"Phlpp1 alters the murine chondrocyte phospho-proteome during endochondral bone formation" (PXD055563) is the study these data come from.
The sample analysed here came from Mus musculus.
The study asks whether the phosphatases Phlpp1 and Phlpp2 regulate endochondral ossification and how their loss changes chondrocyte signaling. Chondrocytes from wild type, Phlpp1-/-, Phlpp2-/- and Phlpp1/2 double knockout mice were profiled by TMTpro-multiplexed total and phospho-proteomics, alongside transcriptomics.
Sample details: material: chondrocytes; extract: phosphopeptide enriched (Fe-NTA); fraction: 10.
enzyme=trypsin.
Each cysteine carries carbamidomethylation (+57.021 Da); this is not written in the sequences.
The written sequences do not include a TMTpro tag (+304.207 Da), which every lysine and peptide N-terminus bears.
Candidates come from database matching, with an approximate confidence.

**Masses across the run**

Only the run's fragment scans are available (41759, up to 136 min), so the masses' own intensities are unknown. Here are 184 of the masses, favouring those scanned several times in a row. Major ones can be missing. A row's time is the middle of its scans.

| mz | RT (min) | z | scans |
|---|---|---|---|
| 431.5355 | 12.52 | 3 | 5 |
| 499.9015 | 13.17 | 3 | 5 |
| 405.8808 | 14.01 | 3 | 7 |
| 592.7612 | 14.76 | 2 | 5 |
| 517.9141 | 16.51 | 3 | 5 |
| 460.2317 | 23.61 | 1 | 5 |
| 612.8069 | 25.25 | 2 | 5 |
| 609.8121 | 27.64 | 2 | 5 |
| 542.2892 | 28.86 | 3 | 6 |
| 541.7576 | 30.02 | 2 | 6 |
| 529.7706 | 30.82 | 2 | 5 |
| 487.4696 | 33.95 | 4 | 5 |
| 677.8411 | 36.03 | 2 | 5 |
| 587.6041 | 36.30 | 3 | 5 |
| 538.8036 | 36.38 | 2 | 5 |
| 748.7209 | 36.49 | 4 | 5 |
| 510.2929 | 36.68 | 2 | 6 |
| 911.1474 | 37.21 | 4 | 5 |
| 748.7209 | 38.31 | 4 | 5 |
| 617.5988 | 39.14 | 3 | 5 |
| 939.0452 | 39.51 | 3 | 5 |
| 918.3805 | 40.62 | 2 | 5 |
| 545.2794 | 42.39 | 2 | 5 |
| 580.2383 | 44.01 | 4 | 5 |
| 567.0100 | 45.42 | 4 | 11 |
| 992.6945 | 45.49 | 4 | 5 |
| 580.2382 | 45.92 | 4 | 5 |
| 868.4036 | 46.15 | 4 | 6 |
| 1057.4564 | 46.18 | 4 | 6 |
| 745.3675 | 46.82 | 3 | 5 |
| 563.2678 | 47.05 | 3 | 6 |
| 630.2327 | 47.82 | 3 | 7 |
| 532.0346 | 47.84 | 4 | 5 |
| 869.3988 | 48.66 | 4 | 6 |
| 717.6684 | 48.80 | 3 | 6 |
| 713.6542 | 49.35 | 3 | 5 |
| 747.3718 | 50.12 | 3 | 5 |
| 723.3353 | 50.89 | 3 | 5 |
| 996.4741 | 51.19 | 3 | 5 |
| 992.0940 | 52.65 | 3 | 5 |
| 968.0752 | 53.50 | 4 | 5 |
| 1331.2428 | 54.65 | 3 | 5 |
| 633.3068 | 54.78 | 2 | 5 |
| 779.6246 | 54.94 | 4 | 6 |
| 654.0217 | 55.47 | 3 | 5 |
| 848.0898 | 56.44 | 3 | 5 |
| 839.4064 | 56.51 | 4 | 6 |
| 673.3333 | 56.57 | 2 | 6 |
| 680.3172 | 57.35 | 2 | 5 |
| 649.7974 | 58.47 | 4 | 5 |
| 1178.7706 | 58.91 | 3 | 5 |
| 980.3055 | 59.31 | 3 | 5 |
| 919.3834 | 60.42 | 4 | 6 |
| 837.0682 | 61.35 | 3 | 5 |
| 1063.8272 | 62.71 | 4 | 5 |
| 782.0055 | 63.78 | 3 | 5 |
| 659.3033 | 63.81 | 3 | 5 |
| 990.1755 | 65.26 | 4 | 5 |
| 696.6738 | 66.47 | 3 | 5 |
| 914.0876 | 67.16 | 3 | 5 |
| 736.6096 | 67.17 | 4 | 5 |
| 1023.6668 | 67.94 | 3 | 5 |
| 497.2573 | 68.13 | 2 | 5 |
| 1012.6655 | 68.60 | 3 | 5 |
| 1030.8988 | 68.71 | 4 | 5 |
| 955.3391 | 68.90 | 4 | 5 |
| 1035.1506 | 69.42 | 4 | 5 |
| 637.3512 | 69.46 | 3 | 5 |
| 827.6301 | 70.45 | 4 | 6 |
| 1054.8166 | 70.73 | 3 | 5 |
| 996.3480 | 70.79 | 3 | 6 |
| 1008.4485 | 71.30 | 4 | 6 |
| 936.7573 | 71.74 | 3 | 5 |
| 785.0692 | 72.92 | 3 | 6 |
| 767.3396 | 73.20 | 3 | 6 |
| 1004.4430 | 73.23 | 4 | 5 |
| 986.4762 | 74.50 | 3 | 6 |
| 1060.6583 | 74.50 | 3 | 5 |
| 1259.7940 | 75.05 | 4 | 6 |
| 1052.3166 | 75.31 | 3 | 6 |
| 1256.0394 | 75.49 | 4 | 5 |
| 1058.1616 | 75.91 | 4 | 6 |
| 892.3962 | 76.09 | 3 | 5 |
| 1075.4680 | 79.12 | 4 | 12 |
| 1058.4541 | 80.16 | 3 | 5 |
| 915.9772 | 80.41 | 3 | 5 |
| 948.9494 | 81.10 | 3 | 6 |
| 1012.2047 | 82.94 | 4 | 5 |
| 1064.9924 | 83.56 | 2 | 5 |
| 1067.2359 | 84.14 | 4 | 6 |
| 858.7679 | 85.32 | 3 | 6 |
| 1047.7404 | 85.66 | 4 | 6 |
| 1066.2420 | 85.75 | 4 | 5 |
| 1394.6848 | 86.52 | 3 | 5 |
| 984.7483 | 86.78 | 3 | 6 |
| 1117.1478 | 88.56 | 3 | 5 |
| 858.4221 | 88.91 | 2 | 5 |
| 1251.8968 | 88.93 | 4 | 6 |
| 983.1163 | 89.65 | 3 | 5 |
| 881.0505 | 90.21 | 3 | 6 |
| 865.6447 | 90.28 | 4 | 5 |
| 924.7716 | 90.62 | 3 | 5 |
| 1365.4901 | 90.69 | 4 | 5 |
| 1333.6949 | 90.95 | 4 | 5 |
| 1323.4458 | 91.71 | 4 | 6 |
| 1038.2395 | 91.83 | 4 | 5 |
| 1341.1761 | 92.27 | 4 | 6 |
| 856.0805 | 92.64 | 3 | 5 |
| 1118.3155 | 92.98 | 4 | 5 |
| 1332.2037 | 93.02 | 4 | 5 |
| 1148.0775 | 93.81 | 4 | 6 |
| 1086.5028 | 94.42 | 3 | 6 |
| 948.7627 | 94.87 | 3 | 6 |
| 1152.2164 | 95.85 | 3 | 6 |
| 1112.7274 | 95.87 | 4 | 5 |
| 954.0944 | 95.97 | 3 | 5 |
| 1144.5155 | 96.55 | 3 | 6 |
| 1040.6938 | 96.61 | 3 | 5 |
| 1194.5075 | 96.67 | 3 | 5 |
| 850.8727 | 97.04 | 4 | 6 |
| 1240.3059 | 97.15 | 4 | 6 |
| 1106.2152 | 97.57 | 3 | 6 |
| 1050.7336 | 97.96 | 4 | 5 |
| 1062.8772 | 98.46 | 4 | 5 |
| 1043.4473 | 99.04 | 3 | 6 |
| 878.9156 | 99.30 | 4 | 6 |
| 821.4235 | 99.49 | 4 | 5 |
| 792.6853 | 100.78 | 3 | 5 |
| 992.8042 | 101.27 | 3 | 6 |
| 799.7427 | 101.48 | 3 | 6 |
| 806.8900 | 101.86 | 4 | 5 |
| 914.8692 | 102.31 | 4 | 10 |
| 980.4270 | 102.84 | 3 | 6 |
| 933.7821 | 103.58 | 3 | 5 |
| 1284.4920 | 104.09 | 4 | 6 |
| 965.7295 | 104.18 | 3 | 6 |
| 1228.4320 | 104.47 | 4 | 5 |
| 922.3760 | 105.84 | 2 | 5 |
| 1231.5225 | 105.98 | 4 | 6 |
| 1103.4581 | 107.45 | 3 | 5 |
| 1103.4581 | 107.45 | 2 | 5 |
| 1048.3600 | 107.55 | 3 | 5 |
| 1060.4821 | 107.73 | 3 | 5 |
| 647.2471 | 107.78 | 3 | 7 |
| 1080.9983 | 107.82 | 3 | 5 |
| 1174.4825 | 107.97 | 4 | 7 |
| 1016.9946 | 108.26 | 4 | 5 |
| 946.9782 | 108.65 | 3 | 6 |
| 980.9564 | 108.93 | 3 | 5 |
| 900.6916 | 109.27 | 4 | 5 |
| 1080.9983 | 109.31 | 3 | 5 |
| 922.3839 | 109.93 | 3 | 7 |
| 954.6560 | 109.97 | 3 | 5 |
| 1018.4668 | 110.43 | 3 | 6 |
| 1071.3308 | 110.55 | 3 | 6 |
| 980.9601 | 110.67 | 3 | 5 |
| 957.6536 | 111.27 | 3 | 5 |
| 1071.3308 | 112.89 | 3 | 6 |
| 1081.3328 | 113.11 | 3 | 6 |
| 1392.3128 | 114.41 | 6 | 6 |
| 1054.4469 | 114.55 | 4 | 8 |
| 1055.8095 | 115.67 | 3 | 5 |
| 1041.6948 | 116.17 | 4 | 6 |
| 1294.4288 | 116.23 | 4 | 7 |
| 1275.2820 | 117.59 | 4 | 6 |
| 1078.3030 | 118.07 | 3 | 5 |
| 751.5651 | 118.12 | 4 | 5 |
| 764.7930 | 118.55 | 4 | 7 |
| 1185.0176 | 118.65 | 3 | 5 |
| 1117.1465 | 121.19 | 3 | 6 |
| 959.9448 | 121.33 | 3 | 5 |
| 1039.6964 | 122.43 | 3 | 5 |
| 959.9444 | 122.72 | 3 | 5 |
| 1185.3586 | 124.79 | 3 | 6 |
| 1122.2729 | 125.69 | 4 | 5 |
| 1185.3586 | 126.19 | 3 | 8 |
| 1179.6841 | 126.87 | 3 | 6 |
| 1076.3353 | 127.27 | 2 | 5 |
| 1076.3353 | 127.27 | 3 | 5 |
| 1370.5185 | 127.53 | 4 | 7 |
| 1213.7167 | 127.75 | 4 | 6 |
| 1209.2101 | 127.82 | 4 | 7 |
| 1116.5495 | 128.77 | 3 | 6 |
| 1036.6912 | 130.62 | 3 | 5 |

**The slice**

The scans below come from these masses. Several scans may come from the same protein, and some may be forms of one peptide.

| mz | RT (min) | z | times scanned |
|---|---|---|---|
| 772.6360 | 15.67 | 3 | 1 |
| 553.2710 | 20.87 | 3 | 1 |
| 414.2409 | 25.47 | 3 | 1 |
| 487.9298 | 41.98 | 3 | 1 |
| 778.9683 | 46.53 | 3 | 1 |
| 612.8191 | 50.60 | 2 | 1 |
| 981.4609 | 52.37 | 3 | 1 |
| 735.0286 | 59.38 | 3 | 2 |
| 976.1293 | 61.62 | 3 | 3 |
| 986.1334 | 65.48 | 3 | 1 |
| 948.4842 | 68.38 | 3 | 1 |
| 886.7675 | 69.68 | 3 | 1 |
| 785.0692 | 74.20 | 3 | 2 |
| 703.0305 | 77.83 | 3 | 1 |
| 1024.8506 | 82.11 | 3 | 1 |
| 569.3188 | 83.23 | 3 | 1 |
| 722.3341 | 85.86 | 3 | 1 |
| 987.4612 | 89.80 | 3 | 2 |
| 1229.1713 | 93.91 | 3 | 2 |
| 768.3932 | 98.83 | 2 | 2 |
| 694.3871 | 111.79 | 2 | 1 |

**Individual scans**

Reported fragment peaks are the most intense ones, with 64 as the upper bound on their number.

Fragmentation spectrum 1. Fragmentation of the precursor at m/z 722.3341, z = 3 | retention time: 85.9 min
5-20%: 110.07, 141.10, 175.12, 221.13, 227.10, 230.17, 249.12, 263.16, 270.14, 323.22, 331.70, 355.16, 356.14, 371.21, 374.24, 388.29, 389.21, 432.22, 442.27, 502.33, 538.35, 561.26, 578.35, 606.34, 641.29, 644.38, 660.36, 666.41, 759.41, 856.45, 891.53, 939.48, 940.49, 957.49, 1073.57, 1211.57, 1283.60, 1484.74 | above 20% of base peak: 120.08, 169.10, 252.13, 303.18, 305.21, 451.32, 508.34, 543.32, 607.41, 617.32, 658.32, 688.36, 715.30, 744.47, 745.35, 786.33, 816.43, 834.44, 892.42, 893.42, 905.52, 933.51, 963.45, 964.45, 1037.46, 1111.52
ID: S(+79.97)QDAPATFAFSPEEQR
Est. probability: 99%
Protein: Cell surface hyaluronidase (Cemip2, Q5FWI3)
Peak annotations:
120.08  F immonium
141.10  internal AP-CO
169.10  internal AP
175.12  y1
221.13  internal TF-CO
227.10  internal PE
249.12  internal TF
252.13  internal PAT-H2O
270.14  internal PAT
303.18  y2
305.21  intact tag
355.16  internal DAPA
356.14  internal PEE
432.22  y3
561.26  y4
617.32  b3-H3PO4
641.29  y5-NH3
658.32  y5
688.36  b4-H3PO4
715.30  b3
745.35  y6
786.33  b4
856.45  b6-H3PO4
892.42  y7
957.49  b7-H3PO4
963.45  y8
1037.46  b7-H2O
1211.57  y10

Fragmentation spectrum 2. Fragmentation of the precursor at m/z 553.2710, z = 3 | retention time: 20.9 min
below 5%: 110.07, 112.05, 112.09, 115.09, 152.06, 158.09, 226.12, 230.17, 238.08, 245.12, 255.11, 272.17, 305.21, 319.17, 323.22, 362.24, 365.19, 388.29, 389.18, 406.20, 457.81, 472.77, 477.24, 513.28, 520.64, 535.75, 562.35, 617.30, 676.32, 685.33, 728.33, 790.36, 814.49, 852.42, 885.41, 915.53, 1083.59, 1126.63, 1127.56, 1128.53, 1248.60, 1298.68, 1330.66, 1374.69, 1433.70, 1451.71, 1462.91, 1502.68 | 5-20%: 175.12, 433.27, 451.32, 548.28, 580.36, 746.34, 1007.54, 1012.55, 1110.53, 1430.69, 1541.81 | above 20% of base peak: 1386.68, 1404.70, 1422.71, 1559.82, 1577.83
ID: GAPQRES(+79.97)AASGSR
Est. probability: 99%
Protein: 182 kDa tankyrase-1-binding protein (Tnks1bp1, P58871)
Peak annotations:
112.09  R-NH3 immonium
158.09  y1-NH3
175.12  y1
245.12  y2-NH3
305.21  intact tag
319.17  y3
362.24  b1
389.18  y4-NH3
406.20  y4
433.27  b2
477.24  y5
548.28  y6
617.30  y7-H3PO4
746.34  y8-H3PO4
814.49  b5
1012.55  b7-H3PO4
1083.59  b8-H3PO4
1110.53  b7
1127.56  y11-H3PO4
1298.68  b11-H3PO4

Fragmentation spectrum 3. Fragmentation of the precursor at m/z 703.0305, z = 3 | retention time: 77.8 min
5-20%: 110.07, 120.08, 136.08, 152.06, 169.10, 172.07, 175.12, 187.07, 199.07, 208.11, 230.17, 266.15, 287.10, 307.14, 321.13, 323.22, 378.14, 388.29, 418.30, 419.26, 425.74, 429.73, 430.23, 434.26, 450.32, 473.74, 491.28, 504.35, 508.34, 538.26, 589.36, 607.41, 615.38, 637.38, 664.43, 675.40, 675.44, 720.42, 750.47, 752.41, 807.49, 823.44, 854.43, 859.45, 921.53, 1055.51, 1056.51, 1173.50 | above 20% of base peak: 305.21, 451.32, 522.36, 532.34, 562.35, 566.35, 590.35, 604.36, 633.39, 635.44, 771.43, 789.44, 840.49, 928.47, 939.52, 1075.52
ID: NLTSS(+79.97)PAMNGDLAK
Est. probability: 98%
Protein: 182 kDa tankyrase-1-binding protein (Tnks1bp1, P58871)
Peak annotations:
287.10  internal NGD
305.21  intact tag
419.26  b1
451.32  y1
504.35  a2
522.36  y2
532.34  b2
615.38  b3-H2O
633.39  b3
635.44  y3
720.42  b4
750.47  y4
789.44  b5-H3PO4
807.49  y5
921.53  y6
1055.51  b7

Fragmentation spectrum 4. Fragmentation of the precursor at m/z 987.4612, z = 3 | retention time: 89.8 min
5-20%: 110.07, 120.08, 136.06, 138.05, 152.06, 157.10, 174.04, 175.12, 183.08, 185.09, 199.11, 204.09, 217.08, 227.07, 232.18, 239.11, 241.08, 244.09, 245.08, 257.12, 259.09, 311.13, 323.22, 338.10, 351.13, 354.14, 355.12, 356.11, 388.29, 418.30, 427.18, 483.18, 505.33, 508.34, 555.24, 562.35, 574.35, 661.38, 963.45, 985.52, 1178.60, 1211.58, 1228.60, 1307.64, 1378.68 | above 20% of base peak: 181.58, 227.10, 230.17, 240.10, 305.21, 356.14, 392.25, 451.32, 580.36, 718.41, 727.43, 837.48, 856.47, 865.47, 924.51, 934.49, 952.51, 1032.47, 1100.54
ID: SLS(+79.97)SGFSPEEAQQQDEEFEK
Est. probability: 70%
Alternative assignments: SLSS(+79.97)GFSPEEAQQQDEEFEK (30%)
Same sequence; the site is what is uncertain.
Protein: 182 kDa tankyrase-1-binding protein (Tnks1bp1, P58871)
Peak annotations (first sequence):
120.08  F immonium
157.10  internal SP-CO
185.09  internal SP
199.11  internal PE-CO
217.08  internal DE-CO
227.07  internal DE-H2O
227.10  internal PE
241.08  internal EE-H2O
244.09  internal QD
245.08  internal DE
257.12  internal QQ
259.09  internal EE
305.21  intact tag
356.14  internal PEE
392.25  b1
427.18  internal PEEA
451.32  y1
505.33  b2
555.24  internal PEEAQ
562.35  y2-H2O
574.35  b3-H3PO4
580.36  y2
661.38  b4-H3PO4
718.41  b5-H3PO4
727.43  y3
856.47  y4
865.47  b6-H3PO4
952.51  b7-H3PO4
963.45  b6
985.52  y5
1032.47  b7-H2O
1100.54  y6
1178.60  b9-H3PO4
1211.58  y7-NH3
1228.60  y7
1307.64  b10-H3PO4
1378.68  b11-H3PO4

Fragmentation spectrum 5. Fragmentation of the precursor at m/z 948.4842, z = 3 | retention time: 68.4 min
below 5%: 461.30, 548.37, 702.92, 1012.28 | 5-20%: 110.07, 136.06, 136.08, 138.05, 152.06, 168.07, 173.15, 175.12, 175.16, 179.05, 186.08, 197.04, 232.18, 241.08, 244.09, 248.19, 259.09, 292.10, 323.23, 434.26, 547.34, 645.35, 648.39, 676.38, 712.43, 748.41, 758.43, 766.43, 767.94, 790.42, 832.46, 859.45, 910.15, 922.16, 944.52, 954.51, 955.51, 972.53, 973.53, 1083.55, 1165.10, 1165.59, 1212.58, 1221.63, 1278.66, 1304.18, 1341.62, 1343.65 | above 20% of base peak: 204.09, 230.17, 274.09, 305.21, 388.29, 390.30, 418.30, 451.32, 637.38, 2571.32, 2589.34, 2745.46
ID: IEENS(+79.97)LKEEESTEGEK
Est. probability: 99%
Protein: Chromodomain-helicase-DNA-binding protein 4 (Chd4, Q6PDQ2)
Peak annotations:
305.21  intact tag
390.30  a1
418.30  b1
451.32  y1
547.34  b2
637.38  y3
648.39  a3
676.38  b3
702.92  b7-H3PO4^2
748.41  y4-H2O
766.43  y4
790.42  b4
859.45  b5-H3PO4
954.51  y6
955.51  y6+i
972.53  b6-H3PO4
973.53  b6-H3PO4+i
1083.55  y7
1212.58  y8
1341.62  y9

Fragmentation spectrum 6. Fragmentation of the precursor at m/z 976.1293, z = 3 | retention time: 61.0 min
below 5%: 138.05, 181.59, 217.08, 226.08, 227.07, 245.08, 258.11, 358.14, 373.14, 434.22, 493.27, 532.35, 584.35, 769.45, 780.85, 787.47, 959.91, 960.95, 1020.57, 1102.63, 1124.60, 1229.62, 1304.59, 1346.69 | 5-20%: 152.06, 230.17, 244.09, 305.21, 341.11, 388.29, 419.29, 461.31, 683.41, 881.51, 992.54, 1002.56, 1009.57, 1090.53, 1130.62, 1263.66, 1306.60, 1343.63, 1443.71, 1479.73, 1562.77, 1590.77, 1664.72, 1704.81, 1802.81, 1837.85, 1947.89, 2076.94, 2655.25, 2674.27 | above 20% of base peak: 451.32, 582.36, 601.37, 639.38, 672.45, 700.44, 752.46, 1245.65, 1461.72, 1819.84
ID: RAS(+79.97)VSTNQDTDENDQELGMK
Est. probability: 50%
Alternative assignments: RASVS(+79.97)TNQDTDENDQELGMK (30%); RASVST(+79.97)NQDTDENDQELGMK (15%)
Same sequence; the site is what is uncertain.
Protein: 182 kDa tankyrase-1-binding protein (Tnks1bp1, P58871)
Peak annotations (first sequence):
217.08  internal DT
227.07  internal DE-H2O
244.09  internal QD
245.08  internal DE
258.11  internal QE
305.21  intact tag
358.14  internal NQD
373.14  internal DQE
434.22  b5-H2O^2
451.32  y1
461.31  b1
532.35  b2
582.36  y2
601.37  b3-H3PO4
639.38  y3
700.44  b4-H3PO4
752.46  y4
787.47  b5-H3PO4
881.51  y5
992.54  y6-NH3
1002.56  b7-H3PO4
1009.57  y6
1124.60  y7
1130.62  b8-H3PO4
1245.65  b9-H3PO4
1343.63  b9
1346.69  b10-H3PO4
1461.72  b11-H3PO4
1590.77  b12-H3PO4
1704.81  b13-H3PO4
1819.84  b14-H3PO4
1947.89  b15-H3PO4
2076.94  b16-H3PO4

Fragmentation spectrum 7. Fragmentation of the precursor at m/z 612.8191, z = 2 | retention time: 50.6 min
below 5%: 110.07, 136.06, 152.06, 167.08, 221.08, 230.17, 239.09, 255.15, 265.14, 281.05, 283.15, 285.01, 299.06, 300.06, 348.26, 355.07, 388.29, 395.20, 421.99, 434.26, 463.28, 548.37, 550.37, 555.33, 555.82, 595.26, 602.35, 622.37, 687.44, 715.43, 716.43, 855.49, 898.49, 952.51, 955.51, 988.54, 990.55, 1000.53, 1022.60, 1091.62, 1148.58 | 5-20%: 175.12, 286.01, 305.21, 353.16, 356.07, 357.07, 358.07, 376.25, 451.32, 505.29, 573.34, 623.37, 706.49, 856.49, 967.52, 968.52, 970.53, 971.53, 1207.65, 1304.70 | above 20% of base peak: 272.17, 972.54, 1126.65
ID: AEPLAS(+79.97)PR
Est. probability: 99%
Protein: Coiled-coil domain-containing protein 8 homolog (Ccdc8, D3YZV8)
Peak annotations:
175.12  y1
255.15  y2-NH3
272.17  y2
305.21  intact tag
348.26  a1
376.25  b1
505.29  b2
602.35  b3
622.37  y6-H3PO4
687.44  a4
715.43  b4
855.49  b6-H3PO4

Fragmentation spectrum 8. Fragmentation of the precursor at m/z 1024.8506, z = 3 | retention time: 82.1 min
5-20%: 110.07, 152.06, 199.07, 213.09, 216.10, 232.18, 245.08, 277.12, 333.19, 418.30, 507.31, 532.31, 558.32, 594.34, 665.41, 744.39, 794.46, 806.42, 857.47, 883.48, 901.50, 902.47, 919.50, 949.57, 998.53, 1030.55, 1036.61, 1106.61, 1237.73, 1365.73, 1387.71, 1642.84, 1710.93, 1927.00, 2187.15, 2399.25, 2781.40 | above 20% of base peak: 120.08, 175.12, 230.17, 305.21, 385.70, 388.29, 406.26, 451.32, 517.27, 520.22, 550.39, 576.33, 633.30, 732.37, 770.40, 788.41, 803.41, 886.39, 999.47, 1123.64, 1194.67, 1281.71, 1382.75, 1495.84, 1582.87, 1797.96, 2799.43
ID: TTS(+79.97)PDLFESQSLTSASSKPSSAR
Est. probability: 99%
Protein: Epsin-2 (Epn2, Q8CHU3)
Peak annotations:
120.08  F immonium
175.12  y1
213.09  internal PD
216.10  internal SQ
277.12  internal FE
305.21  intact tag
333.19  y3
406.26  b1
507.31  b2
517.27  y5
576.33  b3-H3PO4
788.41  b5-H3PO4
886.39  b5
901.50  b6-H3PO4
949.57  y6
999.47  b6
1036.61  y7
1106.61  y8-NH3
1123.64  y8
1194.67  y9
1281.71  y10
1365.73  y11-NH3
1382.75  y11
1495.84  y12
1582.87  y13
1710.93  y14
1797.96  y15
1927.00  y16
2187.15  y18
2399.25  y20

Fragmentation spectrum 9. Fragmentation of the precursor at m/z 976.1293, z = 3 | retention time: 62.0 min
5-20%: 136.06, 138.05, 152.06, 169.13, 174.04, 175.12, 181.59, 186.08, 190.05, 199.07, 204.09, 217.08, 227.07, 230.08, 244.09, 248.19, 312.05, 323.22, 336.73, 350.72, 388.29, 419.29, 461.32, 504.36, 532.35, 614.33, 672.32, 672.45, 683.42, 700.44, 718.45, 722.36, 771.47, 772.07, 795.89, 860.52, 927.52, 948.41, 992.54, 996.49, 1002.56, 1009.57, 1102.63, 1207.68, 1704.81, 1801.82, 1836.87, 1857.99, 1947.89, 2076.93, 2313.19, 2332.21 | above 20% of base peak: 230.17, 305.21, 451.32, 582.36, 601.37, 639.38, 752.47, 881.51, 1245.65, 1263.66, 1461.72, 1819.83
ID: RAS(+79.97)VSTNQDTDENDQELGMK
Est. probability: 55%
Alternative assignments: RASVS(+79.97)TNQDTDENDQELGMK (25%); RASVST(+79.97)NQDTDENDQELGMK (15%)
Same sequence; the site is what is uncertain.
Protein: 182 kDa tankyrase-1-binding protein (Tnks1bp1, P58871)
Peak annotations (first sequence):
199.07  internal DT-H2O
217.08  internal DT
230.08  internal ND
244.09  internal QD
305.21  intact tag
350.72  b4-H3PO4^2
451.32  y1
461.32  b1
504.36  a2
532.35  b2
582.36  y2
601.37  b3-H3PO4
639.38  y3
672.32  b9^2
700.44  b4-H3PO4
752.47  y4
795.89  b12-H3PO4^2
881.51  y5
992.54  y6-NH3
1002.56  b7-H3PO4
1009.57  y6
1245.65  b9-H3PO4
1461.72  b11-H3PO4
1704.81  b13-H3PO4
1819.83  b14-H3PO4
1947.89  b15-H3PO4
2076.93  b16-H3PO4

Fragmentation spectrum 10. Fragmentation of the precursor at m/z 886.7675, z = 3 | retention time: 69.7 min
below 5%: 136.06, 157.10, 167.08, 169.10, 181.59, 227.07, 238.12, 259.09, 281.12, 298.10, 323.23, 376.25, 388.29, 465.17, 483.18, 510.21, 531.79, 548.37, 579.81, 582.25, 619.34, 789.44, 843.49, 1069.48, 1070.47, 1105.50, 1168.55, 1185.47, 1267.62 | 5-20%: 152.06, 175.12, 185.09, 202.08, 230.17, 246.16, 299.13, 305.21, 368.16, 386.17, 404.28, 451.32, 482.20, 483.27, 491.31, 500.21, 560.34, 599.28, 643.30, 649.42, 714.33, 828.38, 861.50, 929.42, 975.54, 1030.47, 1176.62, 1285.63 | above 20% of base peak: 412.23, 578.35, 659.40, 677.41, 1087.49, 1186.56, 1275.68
ID: VSSVPSNSNVVVGTTNACAPS(+79.97)AR
Est. probability: 99%
Peak annotations:
157.10  internal VG
167.08  internal PS-H2O
169.10  internal AP
175.12  y1
185.09  internal PS
202.08  internal SN
246.16  y2
281.12  internal PSN-H2O
299.13  internal PSN
305.21  intact tag
386.17  internal PSNS
404.28  b1
412.23  y4-H3PO4
483.27  y5-H3PO4
491.31  b2
500.21  internal PSNSN
510.21  y4
560.34  b3-H2O
578.35  b3
599.28  internal PSNSNV
643.30  y6-H3PO4
649.42  a4
659.40  b4-H2O
677.41  b4
714.33  y7-H3PO4
828.38  y8-H3PO4
843.49  b6-H2O
861.50  b6
929.42  y9-H3PO4
975.54  b7
1030.47  y10-H3PO4
1087.49  y11-H3PO4
1176.62  b9
1185.47  y11
1186.56  y12-H3PO4
1275.68  b10
1285.63  y13-H3PO4

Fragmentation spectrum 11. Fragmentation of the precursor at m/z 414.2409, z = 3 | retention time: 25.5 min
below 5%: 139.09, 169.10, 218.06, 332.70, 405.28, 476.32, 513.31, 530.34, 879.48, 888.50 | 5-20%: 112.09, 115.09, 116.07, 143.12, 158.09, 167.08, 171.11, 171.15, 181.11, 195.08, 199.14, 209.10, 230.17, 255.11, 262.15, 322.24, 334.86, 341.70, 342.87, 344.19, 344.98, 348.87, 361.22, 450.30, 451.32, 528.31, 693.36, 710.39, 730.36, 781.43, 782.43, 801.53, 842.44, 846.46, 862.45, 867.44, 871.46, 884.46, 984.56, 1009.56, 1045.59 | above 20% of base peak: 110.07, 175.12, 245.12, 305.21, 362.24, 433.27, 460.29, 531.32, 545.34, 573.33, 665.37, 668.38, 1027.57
ID: GPNHAVVSR
Est. probability: 99%
Protein: Serotransferrin (TF, Q29443, Bos taurus), a common contaminant
Peak annotations:
110.07  H immonium
112.09  R-NH3 immonium
143.12  internal AV-CO
158.09  y1-NH3
171.11  internal AV
171.15  internal VV-CO
175.12  y1
181.11  internal HA-CO
199.14  internal VV
209.10  internal HA
245.12  y2-NH3
262.15  y2
305.21  intact tag
344.19  y3-NH3
361.22  y3
362.24  b1
460.29  y4
513.31  y5-H2O
531.32  y5
545.34  a3
573.33  b3
668.38  y6
693.36  b4-NH3
710.39  b4
781.43  b5
782.43  y7
862.45  y8-NH3
879.48  y8

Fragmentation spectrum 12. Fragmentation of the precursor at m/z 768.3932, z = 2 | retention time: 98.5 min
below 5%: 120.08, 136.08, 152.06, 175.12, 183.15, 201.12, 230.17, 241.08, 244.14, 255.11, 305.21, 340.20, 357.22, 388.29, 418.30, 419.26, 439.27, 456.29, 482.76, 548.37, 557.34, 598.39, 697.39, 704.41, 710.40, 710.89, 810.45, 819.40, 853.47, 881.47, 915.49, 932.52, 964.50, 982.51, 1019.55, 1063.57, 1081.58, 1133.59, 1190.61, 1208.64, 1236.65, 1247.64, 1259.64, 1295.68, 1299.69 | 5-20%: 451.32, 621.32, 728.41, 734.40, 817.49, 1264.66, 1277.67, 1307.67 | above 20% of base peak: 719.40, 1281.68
ID: NSDLFTVLS(+79.97)R
Est. probability: 99%
Protein: Protein furry homolog (Fry, E9Q8I9)
Peak annotations:
120.08  F immonium
175.12  y1
201.12  internal TV
244.14  y2-H3PO4
305.21  intact tag
357.22  y3-H3PO4
419.26  b1
456.29  y4-H3PO4
557.34  y5-H3PO4
621.32  b3
704.41  y6-H3PO4
719.40  prec-H3PO4^2
734.40  b4
817.49  y7-H3PO4
853.47  a5
881.47  b5
932.52  y8-H3PO4
964.50  b6-H2O
982.51  b6
1019.55  y9-H3PO4
1063.57  b7-H2O
1081.58  b7

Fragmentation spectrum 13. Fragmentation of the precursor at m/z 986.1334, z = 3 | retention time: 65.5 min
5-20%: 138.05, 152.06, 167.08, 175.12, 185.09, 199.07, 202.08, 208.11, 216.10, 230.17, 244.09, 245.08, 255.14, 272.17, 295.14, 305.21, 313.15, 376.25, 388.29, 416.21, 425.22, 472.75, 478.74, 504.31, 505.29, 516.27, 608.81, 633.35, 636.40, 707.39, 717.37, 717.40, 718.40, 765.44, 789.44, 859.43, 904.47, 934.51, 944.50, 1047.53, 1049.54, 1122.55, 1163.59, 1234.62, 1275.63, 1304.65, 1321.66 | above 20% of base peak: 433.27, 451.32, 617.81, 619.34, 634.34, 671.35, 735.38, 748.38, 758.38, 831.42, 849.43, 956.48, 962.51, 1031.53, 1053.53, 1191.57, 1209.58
ID: QAEDTISNASSQLSS(+79.97)PPTSPQSSPR
Est. probability: 95%
Protein: Rap guanine nucleotide exchange factor 2 (Rapgef2, Q8CHG7)
Peak annotations:
167.08  internal SP-H2O
175.12  y1
185.09  internal SP
202.08  internal SN
216.10  internal SQ
245.08  internal ED
255.14  y2-NH3
272.17  y2
295.14  internal SPQ-H2O
305.21  intact tag
313.15  internal SPQ
416.21  internal TISN
433.27  b1
478.74  y9^2
504.31  b2
633.35  b3
671.35  y6
748.38  b4
758.38  y7
831.42  b5-H2O
849.43  b5
859.43  y8
934.51  a6
944.50  b6-H2O
956.48  y9
962.51  b6
1031.53  b7-H2O
1049.54  b7
1053.53  y10
1122.55  y11-H3PO4
1163.59  b8
1209.58  y12-H3PO4
1234.62  b9
1321.66  b10

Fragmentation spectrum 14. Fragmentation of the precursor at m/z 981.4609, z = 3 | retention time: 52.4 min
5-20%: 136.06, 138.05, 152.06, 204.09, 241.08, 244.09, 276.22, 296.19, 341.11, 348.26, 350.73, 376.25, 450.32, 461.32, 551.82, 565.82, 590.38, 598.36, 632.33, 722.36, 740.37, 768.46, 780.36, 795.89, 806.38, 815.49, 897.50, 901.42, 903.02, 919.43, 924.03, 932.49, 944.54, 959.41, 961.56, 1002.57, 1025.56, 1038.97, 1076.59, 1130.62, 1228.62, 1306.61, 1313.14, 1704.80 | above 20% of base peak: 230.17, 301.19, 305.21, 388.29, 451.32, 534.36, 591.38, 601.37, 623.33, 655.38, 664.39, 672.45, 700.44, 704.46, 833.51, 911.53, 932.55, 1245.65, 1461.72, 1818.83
ID: RAS(+79.97)VSTNQDTDENDQELGM(+15.99)K
Est. probability: 99%
Protein: 182 kDa tankyrase-1-binding protein (Tnks1bp1, P58871)
Peak annotations:
244.09  internal QD
301.19  b3-H3PO4^2
305.21  intact tag
350.73  b4-H3PO4^2
451.32  y1
461.32  b1
534.36  y2-CH4SO
565.82  b8-H3PO4^2
591.38  y3-CH4SO
598.36  y2
601.37  b3-H3PO4
623.33  b9-H3PO4^2
655.38  y3
700.44  b4-H3PO4
704.46  y4-CH4SO
768.46  y4
780.36  b11^2
795.89  b12-H3PO4^2
833.51  y5-CH4SO
897.50  y5
959.41  b14^2
961.56  y6-CH4SO
1002.57  b7-H3PO4
1025.56  y6
1038.97  b16-H3PO4^2
1076.59  y7-CH4SO
1130.62  b8-H3PO4
1245.65  b9-H3PO4
1461.72  b11-H3PO4
1704.80  b13-H3PO4

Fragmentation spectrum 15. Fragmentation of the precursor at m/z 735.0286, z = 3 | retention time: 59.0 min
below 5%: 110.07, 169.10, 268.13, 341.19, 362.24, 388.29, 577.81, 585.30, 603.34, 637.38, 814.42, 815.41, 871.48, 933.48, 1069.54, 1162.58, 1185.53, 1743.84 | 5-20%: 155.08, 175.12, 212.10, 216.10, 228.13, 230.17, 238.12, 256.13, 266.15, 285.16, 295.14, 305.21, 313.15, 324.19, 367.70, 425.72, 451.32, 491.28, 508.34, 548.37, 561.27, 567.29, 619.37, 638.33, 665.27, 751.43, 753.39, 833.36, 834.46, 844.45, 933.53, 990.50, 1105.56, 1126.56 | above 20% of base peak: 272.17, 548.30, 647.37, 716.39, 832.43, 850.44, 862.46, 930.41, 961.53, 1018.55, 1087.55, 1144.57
ID: GEGVSQVGPGTPPAPES(+79.97)PR
Est. probability: 99%
Protein: 182 kDa tankyrase-1-binding protein (Tnks1bp1, P58871)
Peak annotations:
155.08  internal GP
169.10  internal PA
175.12  y1
212.10  internal GPG
216.10  internal SQ
228.13  internal QV
238.12  internal PGT-H2O
256.13  internal PGT
266.15  internal PPA
272.17  y2
285.16  internal QVG
305.21  intact tag
313.15  internal GPGT
341.19  y3-H3PO4
362.24  b1
491.28  b2
548.30  b3
567.29  y5-H3PO4
619.37  a4
638.33  y6-H3PO4
647.37  b4
665.27  y5
716.39  b5-H2O
832.43  y8-H3PO4
833.36  y7
834.46  a6
844.45  b6-H2O
862.46  b6
930.41  y8
933.48  y9-H3PO4
933.53  a7
961.53  b7
990.50  y10-H3PO4
1018.55  b8
1087.55  y11-H3PO4
1144.57  y12-H3PO4
1185.53  y11

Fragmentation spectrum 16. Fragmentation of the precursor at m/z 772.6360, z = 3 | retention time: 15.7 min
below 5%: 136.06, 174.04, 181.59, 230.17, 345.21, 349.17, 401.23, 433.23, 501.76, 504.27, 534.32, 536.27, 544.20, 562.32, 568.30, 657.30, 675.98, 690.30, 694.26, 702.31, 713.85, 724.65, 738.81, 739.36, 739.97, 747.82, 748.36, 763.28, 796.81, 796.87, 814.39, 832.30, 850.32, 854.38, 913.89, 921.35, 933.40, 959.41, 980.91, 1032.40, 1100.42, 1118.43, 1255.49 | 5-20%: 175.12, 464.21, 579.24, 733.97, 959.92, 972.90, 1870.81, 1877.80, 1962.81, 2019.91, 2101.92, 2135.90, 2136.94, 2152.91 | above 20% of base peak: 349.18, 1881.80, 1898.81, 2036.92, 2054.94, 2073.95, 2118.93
ID: AGEM(+15.99)RHS(+79.97)QASS(+79.97)DDDSSR
Est. probability: 75%
Alternative assignments: AGEM(+15.99)RHS(+79.97)QAS(+79.97)SDDDSSR (25%)
Same sequence; the site is what is uncertain.
Protein: Coiled-coil domain-containing protein 8 homolog (Ccdc8, D3YZV8)
Peak annotations (first sequence):
175.12  y1
349.18  y3
433.23  b5^2
464.21  y4
501.76  b6^2
534.32  a3
536.27  b7-H3PO4^2
562.32  b3
579.24  y5
694.26  y6
739.97  prec-H3PO4^3
763.28  y7-H3PO4
850.32  y8-H3PO4
921.35  y9-H3PO4

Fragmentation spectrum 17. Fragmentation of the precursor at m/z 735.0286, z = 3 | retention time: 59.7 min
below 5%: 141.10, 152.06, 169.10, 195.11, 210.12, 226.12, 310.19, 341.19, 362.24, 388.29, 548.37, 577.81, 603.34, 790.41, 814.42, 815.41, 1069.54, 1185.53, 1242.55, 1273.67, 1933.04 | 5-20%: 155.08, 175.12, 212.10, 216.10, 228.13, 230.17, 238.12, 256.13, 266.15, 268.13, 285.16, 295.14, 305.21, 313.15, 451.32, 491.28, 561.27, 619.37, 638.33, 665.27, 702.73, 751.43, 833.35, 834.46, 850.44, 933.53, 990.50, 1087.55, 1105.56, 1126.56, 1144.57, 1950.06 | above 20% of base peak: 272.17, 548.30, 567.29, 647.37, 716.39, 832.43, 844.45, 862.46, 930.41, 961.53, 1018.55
Same precursor as scan 15. Recurring here: that scan's b7, b8, y1, y2, y5, y7, y8 and y11.
ID: GEGVSQVGPGTPPAPES(+79.97)PR
Est. probability: 99%
Protein: 182 kDa tankyrase-1-binding protein (Tnks1bp1, P58871)
Peak annotations:
141.10  internal PA-CO
155.08  internal GP
169.10  internal PA
175.12  y1
195.11  internal PP
212.10  internal GPG
216.10  internal SQ
228.13  internal QV
238.12  internal PGT-H2O
256.13  internal PGT
272.17  y2
285.16  internal QVG
305.21  intact tag
313.15  internal GPGT
341.19  y3-H3PO4
362.24  b1
491.28  b2
548.30  b3
567.29  y5-H3PO4
619.37  a4
638.33  y6-H3PO4
647.37  b4
665.27  y5
716.39  b5-H2O
832.43  y8-H3PO4
833.35  y7
834.46  a6
844.45  b6-H2O
862.46  b6
930.41  y8
933.53  a7
961.53  b7
990.50  y10-H3PO4
1018.55  b8
1087.55  y11-H3PO4
1144.57  y12-H3PO4
1185.53  y11
1242.55  y12
1273.67  b11

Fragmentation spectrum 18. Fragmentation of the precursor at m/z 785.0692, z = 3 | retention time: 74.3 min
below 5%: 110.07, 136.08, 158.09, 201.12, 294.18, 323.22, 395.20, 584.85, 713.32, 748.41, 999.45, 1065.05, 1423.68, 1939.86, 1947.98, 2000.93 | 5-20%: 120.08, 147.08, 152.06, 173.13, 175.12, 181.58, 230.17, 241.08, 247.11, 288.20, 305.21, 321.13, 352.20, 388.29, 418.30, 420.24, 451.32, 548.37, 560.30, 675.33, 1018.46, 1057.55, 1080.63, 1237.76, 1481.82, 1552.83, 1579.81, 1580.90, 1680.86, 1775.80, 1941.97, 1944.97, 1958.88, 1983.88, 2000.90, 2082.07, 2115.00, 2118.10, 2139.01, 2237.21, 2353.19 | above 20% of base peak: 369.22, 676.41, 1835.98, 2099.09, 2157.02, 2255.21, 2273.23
ID: DAS(+79.97)DVEDEKPPLPPR
Est. probability: 99%
Protein: Phosphatidylinositol 3,4,5-trisphosphate 5-phosphatase 2 (Inppl1, Q6P549)
Peak annotations:
158.09  y1-NH3
175.12  y1
305.21  intact tag
352.20  y3-NH3
369.22  y3
420.24  b1
560.30  b3-H3PO4
675.33  b4-H3PO4
676.41  y6
1018.46  b7-H3PO4
1237.76  y8
1481.82  y10
1579.81  b9-H3PO4
1580.90  y11
1835.98  y14-H3PO4
2353.19  prec

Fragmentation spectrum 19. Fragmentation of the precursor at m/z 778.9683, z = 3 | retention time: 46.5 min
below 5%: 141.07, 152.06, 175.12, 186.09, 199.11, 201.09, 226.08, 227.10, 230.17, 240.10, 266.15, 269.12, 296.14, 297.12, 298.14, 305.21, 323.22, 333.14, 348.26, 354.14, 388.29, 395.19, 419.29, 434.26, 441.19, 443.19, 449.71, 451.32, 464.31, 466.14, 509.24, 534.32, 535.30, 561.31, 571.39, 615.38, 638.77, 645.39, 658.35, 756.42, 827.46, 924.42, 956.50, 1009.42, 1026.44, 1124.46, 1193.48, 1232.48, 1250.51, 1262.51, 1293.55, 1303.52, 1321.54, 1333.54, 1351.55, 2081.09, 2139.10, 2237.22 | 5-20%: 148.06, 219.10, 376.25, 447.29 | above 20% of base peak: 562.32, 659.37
ID: EQENMDDT(+79.97)NS(+79.97)EQQFR
Est. probability: 60%
Protein: Protein furry homolog (Fry, E9Q8I9), if the peptide is right
Peak annotations:
175.12  y1
305.21  intact tag
434.26  b1
534.32  a2
562.32  b2

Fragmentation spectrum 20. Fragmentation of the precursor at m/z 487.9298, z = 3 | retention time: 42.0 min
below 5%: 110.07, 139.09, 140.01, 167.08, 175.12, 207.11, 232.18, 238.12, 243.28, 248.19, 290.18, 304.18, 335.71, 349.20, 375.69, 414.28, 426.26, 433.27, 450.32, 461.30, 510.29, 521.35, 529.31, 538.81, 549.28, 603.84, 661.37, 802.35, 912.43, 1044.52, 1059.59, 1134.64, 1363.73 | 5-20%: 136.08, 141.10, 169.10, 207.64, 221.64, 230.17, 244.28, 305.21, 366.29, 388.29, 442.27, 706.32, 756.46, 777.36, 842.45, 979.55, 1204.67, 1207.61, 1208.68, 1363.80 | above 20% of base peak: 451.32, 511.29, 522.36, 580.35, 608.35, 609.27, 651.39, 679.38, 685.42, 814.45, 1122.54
ID: HS(+79.97)PAYAK
Est. probability: 99%
Protein: Zinc finger protein Eos (Ikzf4, Q8C208)
Peak annotations:
110.07  H immonium
136.08  Y immonium
141.10  internal PA-CO
169.10  internal PA
221.64  b1^2
305.21  intact tag
414.28  a1
442.27  b1
451.32  y1
511.29  b2-H3PO4
522.36  y2
608.35  b3-H3PO4
609.27  b2
679.38  b4-H3PO4
685.42  y3
706.32  b3
756.46  y4
777.36  b4
842.45  b5-H3PO4

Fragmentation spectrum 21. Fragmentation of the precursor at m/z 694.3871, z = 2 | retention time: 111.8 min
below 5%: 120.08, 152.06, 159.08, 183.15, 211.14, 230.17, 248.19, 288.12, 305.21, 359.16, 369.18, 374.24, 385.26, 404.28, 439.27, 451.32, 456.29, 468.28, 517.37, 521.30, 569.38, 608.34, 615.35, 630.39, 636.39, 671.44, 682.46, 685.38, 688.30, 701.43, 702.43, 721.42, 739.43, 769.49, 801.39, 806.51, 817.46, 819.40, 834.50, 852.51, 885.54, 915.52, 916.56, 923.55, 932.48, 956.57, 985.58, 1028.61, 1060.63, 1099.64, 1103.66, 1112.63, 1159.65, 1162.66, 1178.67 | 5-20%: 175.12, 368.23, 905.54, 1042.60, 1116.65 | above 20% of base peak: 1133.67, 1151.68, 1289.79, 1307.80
ID: S(+79.97)FSLLAPIR
Est. probability: 99%
Protein: Phosphatidylinositol polyphosphate 5-phosphatase type IV (Inpp5e, Q9JII1)
Peak annotations:
120.08  F immonium
175.12  y1
305.21  intact tag
368.23  y3-NH3
385.26  y3
439.27  y4-NH3
456.29  y4
521.30  b2-H3PO4
569.38  y5
608.34  b3-H3PO4
682.46  y6
685.38  prec-H2O^2
688.30  b3-H2O
721.42  b4-H3PO4
769.49  y7
801.39  b4-H2O
819.40  b4
834.50  b5-H3PO4
905.54  b6-H3PO4
916.56  y8
932.48  b5

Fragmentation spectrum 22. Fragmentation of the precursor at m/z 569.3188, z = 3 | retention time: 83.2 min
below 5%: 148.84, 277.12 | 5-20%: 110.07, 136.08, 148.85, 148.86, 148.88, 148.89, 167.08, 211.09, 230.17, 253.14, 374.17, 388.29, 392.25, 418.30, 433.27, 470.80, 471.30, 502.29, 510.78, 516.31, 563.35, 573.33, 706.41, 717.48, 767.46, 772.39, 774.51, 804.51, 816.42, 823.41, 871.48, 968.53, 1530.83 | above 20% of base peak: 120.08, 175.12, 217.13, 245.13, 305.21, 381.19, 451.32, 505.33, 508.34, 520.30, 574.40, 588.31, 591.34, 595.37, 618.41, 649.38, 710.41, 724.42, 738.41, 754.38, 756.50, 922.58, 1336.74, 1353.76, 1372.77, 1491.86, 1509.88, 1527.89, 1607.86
ID: QSAFPFESGK
Est. probability: 99%
Protein: Galectin-3 (Lgals3, P16110)
Peak annotations:
120.08  F immonium
305.21  intact tag
374.17  internal PFE
433.27  b1
451.32  y1
502.29  b2-H2O
508.34  y2
520.30  b2
563.35  a3
573.33  b3-H2O
591.34  b3
595.37  y3
706.41  y4-H2O
710.41  a4
724.42  y4
738.41  b4
871.48  y5
968.53  y6

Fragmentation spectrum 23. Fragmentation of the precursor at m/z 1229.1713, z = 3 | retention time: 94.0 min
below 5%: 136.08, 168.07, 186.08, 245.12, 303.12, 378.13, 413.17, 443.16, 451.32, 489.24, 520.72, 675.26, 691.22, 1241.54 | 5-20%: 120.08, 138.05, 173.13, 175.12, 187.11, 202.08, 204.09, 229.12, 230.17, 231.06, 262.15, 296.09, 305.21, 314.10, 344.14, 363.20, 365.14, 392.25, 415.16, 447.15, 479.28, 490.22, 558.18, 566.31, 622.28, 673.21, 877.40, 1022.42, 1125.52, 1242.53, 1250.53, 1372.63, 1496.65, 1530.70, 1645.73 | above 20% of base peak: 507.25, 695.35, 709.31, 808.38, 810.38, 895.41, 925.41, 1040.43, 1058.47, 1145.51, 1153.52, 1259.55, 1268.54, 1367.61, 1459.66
ID: SSSEDDDLDVES(+79.97)DFDDASINSYSVSDGSTSR
Est. probability: 99%
Protein: Chromodomain-helicase-DNA-binding protein 4 (Chd4, Q6PDQ2)
Peak annotations:
120.08  F immonium
136.08  Y immonium
175.12  y1
187.11  internal SV
202.08  internal NS
229.12  internal DL
231.06  internal DD
245.12  y2-NH3
262.15  y2
305.21  intact tag
344.14  internal DDL
363.20  y3
378.13  internal DFD
392.25  b1
479.28  b2
489.24  y5-H2O
490.22  y5-NH3
507.25  y5
566.31  b3
622.28  y6
695.35  b4
709.31  y7
808.38  y8
810.38  b5
877.40  y9-H2O
895.41  y9
925.41  b6
1022.42  b7-H2O
1040.43  b7
1058.47  y10
1125.52  a8
1145.51  y11
1153.52  b8
1241.54  y12-H2O
1242.53  y12-NH3
1250.53  b9-H2O
1259.55  y12
1268.54  b9
1367.61  b10
1372.63  y13
1459.66  y14
1496.65  b11
1530.70  y15
1645.73  y16

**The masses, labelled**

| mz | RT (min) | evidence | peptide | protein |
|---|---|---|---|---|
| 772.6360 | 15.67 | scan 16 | AGEM(+15.99)RHS(+79.97)QASS(+79.97)DDDSSR (site uncertain) | Ccdc8 |
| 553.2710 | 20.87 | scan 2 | GAPQRES(+79.97)AASGSR | Tnks1bp1 |
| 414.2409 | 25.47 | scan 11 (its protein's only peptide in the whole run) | GPNHAVVSR | TF of Bos taurus, a contaminant (rests on one peptide) |
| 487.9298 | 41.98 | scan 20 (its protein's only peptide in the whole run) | HS(+79.97)PAYAK | Ikzf4 (rests on one peptide) |
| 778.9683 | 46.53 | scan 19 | EQENMDDT(+79.97)NS(+79.97)EQQFR (uncertain) | Fry, if the peptide is right |
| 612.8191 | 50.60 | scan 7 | AEPLAS(+79.97)PR | Ccdc8 |
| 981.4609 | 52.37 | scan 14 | RAS(+79.97)VSTNQDTDENDQELGM(+15.99)K | Tnks1bp1 |
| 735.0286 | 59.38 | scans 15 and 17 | GEGVSQVGPGTPPAPES(+79.97)PR | Tnks1bp1 |
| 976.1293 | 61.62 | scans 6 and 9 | RAS(+79.97)VSTNQDTDENDQELGMK (site uncertain) | Tnks1bp1 |
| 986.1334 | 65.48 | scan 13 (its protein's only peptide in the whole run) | QAEDTISNASSQLSS(+79.97)PPTSPQSSPR | Rapgef2 (rests on one peptide) |
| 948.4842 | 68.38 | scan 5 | IEENS(+79.97)LKEEESTEGEK | Chd4 |
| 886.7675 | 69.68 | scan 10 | VSSVPSNSNVVVGTTNACAPS(+79.97)AR | - |
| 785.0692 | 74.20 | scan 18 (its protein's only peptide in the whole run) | DAS(+79.97)DVEDEKPPLPPR | Inppl1 (rests on one peptide) |
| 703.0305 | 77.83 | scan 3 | NLTSS(+79.97)PAMNGDLAK | Tnks1bp1 |
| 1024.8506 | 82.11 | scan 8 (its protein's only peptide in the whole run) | TTS(+79.97)PDLFESQSLTSASSKPSSAR | Epn2 (rests on one peptide) |
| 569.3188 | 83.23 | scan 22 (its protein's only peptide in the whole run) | QSAFPFESGK | Lgals3 (rests on one peptide) |
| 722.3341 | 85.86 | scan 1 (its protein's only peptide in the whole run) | S(+79.97)QDAPATFAFSPEEQR | Cemip2 (rests on one peptide) |
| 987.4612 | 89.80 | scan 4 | SLS(+79.97)SGFSPEEAQQQDEEFEK (site uncertain) | Tnks1bp1 |
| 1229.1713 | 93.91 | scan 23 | SSSEDDDLDVES(+79.97)DFDDASINSYSVSDGSTSR | Chd4 |
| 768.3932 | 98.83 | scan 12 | NSDLFTVLS(+79.97)R | Fry |
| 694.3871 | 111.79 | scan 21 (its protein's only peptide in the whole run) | S(+79.97)FSLLAPIR | Inpp5e (rests on one peptide) |

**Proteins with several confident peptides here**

- Scans 2, 3, 4, 6, 9, 14, 15 and 17: 5 peptides of 182 kDa tankyrase-1-binding protein (Tnks1bp1, P58871). These scans cover residues 243-256, 523-541, 885-904, 974-993 and 1457-1469 of its 1720 residues.
- Scans 5 and 23: 2 peptides of Chromodomain-helicase-DNA-binding protein 4 (Chd4, Q6PDQ2). These scans cover residues 301-331 and 1559-1574 of its 1915 residues.
- Scans 7 and 16: 2 peptides of Coiled-coil domain-containing protein 8 homolog (Ccdc8, D3YZV8). These scans cover residues 233-249 and 312-319 of its 685 residues.